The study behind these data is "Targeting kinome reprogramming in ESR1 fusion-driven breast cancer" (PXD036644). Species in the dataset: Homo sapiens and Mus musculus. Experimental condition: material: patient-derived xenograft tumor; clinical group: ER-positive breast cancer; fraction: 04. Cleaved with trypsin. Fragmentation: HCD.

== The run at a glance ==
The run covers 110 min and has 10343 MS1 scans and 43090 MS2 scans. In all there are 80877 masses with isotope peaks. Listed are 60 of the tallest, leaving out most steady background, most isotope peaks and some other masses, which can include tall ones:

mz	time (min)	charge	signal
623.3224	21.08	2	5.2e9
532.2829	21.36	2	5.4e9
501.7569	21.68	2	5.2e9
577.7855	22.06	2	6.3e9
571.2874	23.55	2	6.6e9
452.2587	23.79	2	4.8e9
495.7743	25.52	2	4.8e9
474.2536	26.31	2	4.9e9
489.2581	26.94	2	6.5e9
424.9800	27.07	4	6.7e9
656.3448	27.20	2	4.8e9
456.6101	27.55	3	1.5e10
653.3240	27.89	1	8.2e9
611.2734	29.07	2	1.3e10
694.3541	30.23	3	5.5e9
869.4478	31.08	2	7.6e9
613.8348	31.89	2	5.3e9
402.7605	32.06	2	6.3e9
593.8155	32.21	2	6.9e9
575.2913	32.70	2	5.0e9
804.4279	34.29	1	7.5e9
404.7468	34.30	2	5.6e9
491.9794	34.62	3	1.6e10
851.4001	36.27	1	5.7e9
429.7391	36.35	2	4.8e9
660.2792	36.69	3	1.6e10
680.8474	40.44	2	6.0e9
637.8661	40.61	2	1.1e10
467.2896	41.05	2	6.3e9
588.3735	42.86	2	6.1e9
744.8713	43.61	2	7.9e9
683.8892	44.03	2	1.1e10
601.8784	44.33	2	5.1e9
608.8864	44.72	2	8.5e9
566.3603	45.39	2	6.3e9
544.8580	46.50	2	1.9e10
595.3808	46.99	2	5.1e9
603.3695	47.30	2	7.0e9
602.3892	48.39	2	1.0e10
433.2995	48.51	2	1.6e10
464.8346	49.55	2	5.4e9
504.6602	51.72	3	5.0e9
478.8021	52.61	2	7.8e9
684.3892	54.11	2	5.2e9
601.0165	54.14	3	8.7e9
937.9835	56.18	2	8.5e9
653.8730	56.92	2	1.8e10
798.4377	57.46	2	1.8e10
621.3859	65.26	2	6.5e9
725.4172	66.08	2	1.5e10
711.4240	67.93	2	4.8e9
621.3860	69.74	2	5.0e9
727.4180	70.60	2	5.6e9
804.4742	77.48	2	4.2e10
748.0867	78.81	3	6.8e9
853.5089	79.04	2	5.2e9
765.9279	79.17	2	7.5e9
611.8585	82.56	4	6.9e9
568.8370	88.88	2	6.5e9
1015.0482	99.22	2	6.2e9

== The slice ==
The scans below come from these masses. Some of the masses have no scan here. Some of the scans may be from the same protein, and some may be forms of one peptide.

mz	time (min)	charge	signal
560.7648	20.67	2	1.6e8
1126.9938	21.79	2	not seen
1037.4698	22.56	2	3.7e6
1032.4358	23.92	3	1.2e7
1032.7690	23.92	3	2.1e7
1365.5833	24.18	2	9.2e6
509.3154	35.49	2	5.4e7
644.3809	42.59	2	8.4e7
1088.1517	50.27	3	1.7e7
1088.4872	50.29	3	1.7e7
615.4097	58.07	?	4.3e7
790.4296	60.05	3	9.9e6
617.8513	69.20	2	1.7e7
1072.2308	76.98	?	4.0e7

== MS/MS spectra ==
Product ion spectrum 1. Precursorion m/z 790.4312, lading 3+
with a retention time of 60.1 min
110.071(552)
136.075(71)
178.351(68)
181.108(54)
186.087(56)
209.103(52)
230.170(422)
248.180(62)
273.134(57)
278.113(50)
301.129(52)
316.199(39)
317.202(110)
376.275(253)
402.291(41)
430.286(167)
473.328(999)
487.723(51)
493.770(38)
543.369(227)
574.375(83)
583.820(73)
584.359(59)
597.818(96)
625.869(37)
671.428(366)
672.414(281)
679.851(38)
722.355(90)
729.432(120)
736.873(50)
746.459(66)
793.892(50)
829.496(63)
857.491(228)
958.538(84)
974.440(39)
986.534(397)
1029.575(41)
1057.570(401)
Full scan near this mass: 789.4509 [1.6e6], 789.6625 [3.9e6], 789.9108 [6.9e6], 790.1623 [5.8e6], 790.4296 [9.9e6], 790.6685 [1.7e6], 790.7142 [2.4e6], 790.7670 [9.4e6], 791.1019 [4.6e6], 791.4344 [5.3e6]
Assignments:
376.275: y(1) +K[TMT6plex]
473.328: y(2) +P
574.375: y(3) +T
671.428: y(4) +P
317.202: b(1) +[TMT6plex]-S
430.286: b(2) +L
543.369: b(3) +L
672.414: b(4) +E
729.432: b(5) +G
857.491: b(6) +Q
986.534: b(7) +E
1057.570: b(8) +A
597.818: b(9)++ +H
402.291: a(2)
829.496: a(6)
958.538: a(7)
1029.575: a(8)
181.108: internal AH-CO
186.087: internal GQ
209.103: internal AH
273.134: internal HY-CO
278.113: internal YN
301.129: internal HY
110.071: immonium H
136.075: immonium Y
230.170: cleaved tag
Putative peptide: [TMT6plex]-SLLEGQEAHYNNLPTPK[TMT6plex]
Probability: 99%

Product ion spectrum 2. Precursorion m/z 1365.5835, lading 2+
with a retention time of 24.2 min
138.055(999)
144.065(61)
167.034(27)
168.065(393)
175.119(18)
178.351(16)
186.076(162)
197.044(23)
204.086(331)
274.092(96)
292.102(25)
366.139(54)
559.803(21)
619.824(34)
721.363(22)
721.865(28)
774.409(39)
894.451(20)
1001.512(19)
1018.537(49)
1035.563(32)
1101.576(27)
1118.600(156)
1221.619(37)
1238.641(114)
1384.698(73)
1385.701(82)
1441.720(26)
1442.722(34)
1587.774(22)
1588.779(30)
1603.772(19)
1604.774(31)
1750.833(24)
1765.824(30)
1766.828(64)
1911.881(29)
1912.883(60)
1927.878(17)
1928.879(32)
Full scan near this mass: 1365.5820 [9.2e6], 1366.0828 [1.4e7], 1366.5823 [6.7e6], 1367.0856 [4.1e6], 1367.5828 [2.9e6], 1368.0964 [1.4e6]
Assignments: none made
Putative peptide: unassigned

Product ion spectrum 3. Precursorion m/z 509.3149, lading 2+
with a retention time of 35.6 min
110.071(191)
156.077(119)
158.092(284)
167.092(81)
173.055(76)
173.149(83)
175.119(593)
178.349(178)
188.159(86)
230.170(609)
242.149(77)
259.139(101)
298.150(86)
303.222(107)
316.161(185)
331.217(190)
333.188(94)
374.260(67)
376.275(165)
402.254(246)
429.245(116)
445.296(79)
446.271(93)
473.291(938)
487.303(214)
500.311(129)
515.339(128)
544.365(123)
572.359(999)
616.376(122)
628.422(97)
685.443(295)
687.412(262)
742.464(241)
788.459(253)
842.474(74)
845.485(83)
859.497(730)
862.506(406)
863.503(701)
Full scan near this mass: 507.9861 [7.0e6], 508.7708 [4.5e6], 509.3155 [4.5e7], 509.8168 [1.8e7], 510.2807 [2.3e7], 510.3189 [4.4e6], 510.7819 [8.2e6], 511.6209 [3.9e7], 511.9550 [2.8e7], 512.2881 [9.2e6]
Assignments:
175.119: y(1) +R
333.188: y(3) +GT
446.271: y(4) +L
616.376: y(6) +AV
687.412: y(7) +A
331.217: b(1) +[TMT6plex]-T
402.254: b(2) +A
473.291: b(3) +A
572.359: b(4) +V
685.443: b(5) +L
742.464: b(6) +G
158.092: y(1)-NH3
259.139: y(2)-NH3
316.161: y(3)-NH3
429.245: y(4)-NH3
303.222: a(1)
374.260: a(2)
445.296: a(3)
544.365: a(4)
500.311: precursor-H2O++
242.149: internal AAV
230.170: cleaved tag
Putative peptide: [TMT6plex]-TAAVLGTR
Probability: 99%

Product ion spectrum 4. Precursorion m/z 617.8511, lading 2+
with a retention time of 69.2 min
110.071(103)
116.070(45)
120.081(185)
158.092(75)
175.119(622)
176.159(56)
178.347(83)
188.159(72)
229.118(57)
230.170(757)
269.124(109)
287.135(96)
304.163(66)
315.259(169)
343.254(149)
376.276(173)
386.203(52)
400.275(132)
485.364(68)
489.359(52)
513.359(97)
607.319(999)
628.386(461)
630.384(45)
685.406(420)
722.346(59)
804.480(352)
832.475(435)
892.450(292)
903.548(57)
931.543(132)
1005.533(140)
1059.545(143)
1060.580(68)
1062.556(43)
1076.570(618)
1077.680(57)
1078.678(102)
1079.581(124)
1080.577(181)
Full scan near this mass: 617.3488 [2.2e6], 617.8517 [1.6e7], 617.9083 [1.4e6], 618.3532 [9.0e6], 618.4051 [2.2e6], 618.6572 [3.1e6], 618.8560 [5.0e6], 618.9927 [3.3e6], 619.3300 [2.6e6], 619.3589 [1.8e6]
Assignments:
175.119: y(1) +R
304.163: y(2) +E
607.319: y(5) +GFV
722.346: y(6) +D
892.450: y(8) +GL
343.254: b(1) +[TMT6plex]-L
400.275: b(2) +G
513.359: b(3) +L
628.386: b(4) +D
685.406: b(5) +G
832.475: b(6) +F
931.543: b(7) +V
1060.580: b(8) +E
158.092: y(1)-NH3
287.135: y(2)-NH3
386.203: y(3)-NH3
315.259: a(1)
485.364: a(3)
804.480: a(6)
903.548: a(7)
229.118: internal LD
120.081: immonium F
230.170: cleaved tag
Putative peptide: [TMT6plex]-LGLDGFVER
Probability: 99%

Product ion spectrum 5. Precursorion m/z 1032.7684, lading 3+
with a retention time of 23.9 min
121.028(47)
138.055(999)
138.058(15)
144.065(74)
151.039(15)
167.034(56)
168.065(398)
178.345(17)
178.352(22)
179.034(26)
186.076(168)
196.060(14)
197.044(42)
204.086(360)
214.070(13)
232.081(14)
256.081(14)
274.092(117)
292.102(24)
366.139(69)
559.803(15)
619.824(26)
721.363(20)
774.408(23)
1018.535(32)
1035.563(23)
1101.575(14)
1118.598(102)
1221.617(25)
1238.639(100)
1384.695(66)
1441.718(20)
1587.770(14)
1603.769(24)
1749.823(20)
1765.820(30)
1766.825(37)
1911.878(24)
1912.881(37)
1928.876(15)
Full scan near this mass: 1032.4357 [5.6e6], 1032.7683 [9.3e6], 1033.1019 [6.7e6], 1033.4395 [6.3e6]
Assignments: none made
Putative peptide: unassigned

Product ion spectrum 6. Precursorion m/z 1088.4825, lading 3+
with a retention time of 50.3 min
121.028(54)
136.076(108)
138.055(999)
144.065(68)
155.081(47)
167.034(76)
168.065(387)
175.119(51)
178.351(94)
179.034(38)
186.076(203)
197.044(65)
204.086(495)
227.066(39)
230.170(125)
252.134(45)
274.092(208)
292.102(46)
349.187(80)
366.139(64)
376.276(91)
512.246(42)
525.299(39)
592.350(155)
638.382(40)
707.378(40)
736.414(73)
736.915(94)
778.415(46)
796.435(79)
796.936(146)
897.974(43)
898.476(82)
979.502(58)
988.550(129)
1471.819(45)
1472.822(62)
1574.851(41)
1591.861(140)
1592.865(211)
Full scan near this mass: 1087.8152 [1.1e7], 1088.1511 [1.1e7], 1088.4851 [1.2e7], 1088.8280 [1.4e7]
Assignments:
175.119: y(1) +R
525.299: b(3) +[TMT6plex]-GHT
638.382: b(4) +L
138.055: oxonium HexNAc fragment
144.065: oxonium HexNAc fragment
168.065: oxonium HexNAc-2H2O
186.076: oxonium HexNAc-H2O
204.086: oxonium HexNAc
274.092: oxonium NeuAc-H2O
292.102: oxonium NeuAc
366.139: oxonium HexHexNAc
796.435: Y1++
897.974: Y2++
1591.861: Y1
230.170: cleaved tag
796.936: Y1++ 13C
898.476: Y2++ 13C
1592.865: Y1 13C
Putative peptide: [TMT6plex]-GHTLTLN[Glycan:HexNAc3Hex6NeuAc1]FTR picked at isotope +2
Probability: 90%

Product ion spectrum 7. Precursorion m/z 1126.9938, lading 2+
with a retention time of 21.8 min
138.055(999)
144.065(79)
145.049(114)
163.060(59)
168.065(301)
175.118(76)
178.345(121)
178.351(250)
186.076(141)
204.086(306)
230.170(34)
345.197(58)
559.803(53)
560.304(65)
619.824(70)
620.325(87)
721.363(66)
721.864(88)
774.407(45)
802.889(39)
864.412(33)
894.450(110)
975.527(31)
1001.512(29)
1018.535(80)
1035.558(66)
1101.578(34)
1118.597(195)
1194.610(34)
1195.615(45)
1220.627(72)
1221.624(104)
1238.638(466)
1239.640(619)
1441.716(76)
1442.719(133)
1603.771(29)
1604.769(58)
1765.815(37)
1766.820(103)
Assignments:
175.118: y(1) +R
345.197: b(1) +[TMT6plex]-D
560.304: y(5)-NH3
138.055: oxonium HexNAc fragment
144.065: oxonium HexNAc fragment
168.065: oxonium HexNAc-2H2O
186.076: oxonium HexNAc-H2O
204.086: oxonium HexNAc
619.824: Y1++
721.363: Y2++
1035.558: Y0
1238.638: Y1
1441.716: Y2
1603.771: Y3
1765.815: Y4
230.170: cleaved tag
620.325: Y1++ 13C
721.864: Y2++ 13C
1239.640: Y1 13C
1442.719: Y2 13C
1604.769: Y3 13C
1766.820: Y4 13C
Putative peptide: [TMT6plex]-DN[Glycan:HexNAc2Hex5]TTVTR picked at isotope +1
Probability: 90%

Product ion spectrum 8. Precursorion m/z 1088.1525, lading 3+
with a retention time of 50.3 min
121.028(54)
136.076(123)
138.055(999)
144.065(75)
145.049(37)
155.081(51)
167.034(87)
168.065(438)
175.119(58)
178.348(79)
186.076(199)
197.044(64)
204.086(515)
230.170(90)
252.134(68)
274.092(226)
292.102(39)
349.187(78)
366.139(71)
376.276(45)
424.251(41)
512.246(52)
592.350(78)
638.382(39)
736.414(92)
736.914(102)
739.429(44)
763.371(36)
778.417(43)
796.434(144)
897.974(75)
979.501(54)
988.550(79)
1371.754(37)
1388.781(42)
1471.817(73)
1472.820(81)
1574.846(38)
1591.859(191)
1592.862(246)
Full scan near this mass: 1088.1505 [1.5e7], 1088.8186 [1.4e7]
Assignments:
175.119: y(1) +R
424.251: b(2) +[TMT6plex]-GH
638.382: b(4) +TL
739.429: b(5) +T
138.055: oxonium HexNAc fragment
144.065: oxonium HexNAc fragment
168.065: oxonium HexNAc-2H2O
186.076: oxonium HexNAc-H2O
204.086: oxonium HexNAc
274.092: oxonium NeuAc-H2O
292.102: oxonium NeuAc
366.139: oxonium HexHexNAc
796.434: Y1++
897.974: Y2++
1388.781: Y0
1591.859: Y1
230.170: cleaved tag
1592.862: Y1 13C
Putative peptide: [TMT6plex]-GHTLTLN[Glycan:HexNAc3Hex6NeuAc1]FTR picked at isotope +1
Probability: 90%

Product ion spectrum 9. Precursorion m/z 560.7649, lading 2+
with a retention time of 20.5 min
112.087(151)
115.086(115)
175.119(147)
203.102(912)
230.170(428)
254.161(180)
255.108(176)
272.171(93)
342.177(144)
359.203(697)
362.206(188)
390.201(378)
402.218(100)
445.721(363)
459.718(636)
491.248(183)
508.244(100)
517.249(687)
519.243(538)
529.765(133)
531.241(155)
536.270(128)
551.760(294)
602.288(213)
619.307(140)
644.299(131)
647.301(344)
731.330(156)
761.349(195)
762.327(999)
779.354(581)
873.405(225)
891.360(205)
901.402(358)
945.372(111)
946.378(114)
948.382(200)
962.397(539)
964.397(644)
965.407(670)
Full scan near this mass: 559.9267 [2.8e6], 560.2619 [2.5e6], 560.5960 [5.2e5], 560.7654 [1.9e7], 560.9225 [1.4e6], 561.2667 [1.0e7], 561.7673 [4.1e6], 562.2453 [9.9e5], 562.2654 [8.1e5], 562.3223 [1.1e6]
Assignments:
203.102: y(2) +PS
359.203: y(3) +R
602.288: y(5) +QD
731.330: y(6) +E
390.201: b(1) +[TMT6plex]-C[Carbamidomethyl]
519.243: b(2) +E
647.301: b(3) +Q
762.327: b(4) +D
459.718: b(5)++ +R
508.244: b(6)++ +P
342.177: y(3)-NH3
901.402: b(5)-NH3
362.206: a(1)
491.248: a(2)
619.307: a(3)
551.760: precursor-H2O++
254.161: internal RP
112.087: immonium R-NH3
230.170: cleaved tag
Putative peptide: [TMT6plex]-C[Carbamidomethyl]EQDRPS
Probability: 99%

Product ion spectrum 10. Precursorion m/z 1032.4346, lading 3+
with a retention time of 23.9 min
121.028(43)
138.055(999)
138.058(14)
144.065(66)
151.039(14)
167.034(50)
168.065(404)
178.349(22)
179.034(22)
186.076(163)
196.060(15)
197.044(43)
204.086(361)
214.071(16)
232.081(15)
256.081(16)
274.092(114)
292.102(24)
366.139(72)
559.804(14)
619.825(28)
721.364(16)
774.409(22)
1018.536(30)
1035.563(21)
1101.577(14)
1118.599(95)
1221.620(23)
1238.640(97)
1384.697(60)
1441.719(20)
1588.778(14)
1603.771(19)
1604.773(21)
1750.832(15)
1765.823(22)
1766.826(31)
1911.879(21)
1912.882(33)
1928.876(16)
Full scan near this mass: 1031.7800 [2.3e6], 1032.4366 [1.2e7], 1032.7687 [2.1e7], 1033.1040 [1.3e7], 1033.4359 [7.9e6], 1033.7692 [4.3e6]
Assignments: none made
Putative peptide: unassigned

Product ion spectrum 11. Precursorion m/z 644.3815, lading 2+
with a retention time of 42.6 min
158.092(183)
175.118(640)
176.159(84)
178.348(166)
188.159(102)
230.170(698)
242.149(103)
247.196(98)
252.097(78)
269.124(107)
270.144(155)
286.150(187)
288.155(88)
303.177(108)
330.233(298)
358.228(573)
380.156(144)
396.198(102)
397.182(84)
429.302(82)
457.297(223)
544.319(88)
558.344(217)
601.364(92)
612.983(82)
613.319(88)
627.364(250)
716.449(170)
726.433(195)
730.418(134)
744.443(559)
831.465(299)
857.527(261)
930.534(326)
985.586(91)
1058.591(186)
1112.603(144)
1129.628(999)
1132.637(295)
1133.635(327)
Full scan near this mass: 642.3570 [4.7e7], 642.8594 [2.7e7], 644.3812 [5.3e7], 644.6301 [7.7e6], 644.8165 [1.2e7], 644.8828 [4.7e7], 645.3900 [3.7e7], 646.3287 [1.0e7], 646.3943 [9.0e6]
Assignments:
175.118: y(1) +R
303.177: y(2) +Q
544.319: y(4) +LQ
730.418: y(6) +SV
831.465: y(7) +T
930.534: y(8) +V
358.228: b(1) +[TMT6plex]-Q
457.297: b(2) +V
558.344: b(3) +T
744.443: b(5) +SV
857.527: b(6) +L
985.586: b(7) +Q
158.092: y(1)-NH3
286.150: y(2)-NH3
627.364: b(4)-H2O
726.433: b(5)-H2O
330.233: a(1)
429.302: a(2)
716.449: a(5)
242.149: internal LQ
270.144: internal VTS-H2O
288.155: internal VTS
230.170: cleaved tag
Putative peptide: [TMT6plex]-QVTSVLQQR
Probability: 99%

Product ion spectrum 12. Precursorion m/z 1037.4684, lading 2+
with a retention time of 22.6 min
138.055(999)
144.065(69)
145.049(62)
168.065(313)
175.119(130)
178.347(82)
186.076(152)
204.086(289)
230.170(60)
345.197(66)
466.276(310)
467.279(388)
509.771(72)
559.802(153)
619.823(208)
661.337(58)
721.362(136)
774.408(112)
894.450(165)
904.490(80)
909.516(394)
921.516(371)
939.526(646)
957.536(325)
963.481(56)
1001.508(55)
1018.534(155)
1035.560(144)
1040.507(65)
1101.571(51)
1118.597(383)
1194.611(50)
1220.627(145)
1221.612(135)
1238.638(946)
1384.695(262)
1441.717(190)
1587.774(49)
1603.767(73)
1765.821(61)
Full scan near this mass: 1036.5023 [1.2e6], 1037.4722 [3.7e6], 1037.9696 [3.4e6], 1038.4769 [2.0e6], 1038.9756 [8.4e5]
Assignments:
175.119: y(1) +R
345.197: b(1) +[TMT6plex]-D
661.337: b(4) +NTT
138.055: oxonium HexNAc fragment
144.065: oxonium HexNAc fragment
168.065: oxonium HexNAc-2H2O
186.076: oxonium HexNAc-H2O
204.086: oxonium HexNAc
619.823: Y1++
721.362: Y2++
1035.560: Y0
1238.638: Y1
1384.695: Y1+Fuc
1441.717: Y2
1587.774: Y2+Fuc
1603.767: Y3
1765.821: Y4
230.170: cleaved tag
Putative peptide: [TMT6plex]-DN[Glycan:HexNAc2Hex3Fuc1]TTVTR
Probability: 90%

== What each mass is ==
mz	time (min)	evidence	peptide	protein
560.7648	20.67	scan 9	[TMT6plex]-C[Carbamidomethyl]EQDRPS	LAMP1
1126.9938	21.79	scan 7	[TMT6plex]-DN[Glycan:HexNAc2Hex5]TTVTR picked at isotope +1	LAMP1
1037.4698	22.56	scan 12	[TMT6plex]-DN[Glycan:HexNAc2Hex3Fuc1]TTVTR	LAMP1
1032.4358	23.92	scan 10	not assigned	-
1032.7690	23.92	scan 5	not assigned	-
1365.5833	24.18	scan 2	not assigned	-
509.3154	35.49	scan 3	[TMT6plex]-TAAVLGTR	PDXDC1
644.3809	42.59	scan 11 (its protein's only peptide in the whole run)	[TMT6plex]-QVTSVLQQR	NOSTRIN (rests on one peptide)
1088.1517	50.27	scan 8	[TMT6plex]-GHTLTLN[Glycan:HexNAc3Hex6NeuAc1]FTR picked at isotope +1	LAMP1
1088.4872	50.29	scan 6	[TMT6plex]-GHTLTLN[Glycan:HexNAc3Hex6NeuAc1]FTR picked at isotope +2	LAMP1
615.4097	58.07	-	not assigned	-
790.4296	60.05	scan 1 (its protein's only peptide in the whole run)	[TMT6plex]-SLLEGQEAHYNNLPTPK[TMT6plex]	Krt19 (or a close relative) (rests on one peptide)
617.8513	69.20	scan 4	[TMT6plex]-LGLDGFVER	PDXDC1 (or a close relative)
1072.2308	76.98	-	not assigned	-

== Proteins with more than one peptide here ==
- Scans 3 and 4: 2 peptides of Pyridoxal-dependent decarboxylase domain-containing protein 1 (PDXDC1, Q6P996, Homo sapiens). These scans cover residues 348-356 and 464-471 of its 788 residues. 1 of the peptides could also come from a close relative.
- Scans 6, 7, 8, 9 and 12: 3 peptides of Lysosome-associated membrane glycoprotein 1 (LAMP1, P11279, Homo sapiens). These scans cover residues 97-106, 191-197 and 248-254 of its 417 residues.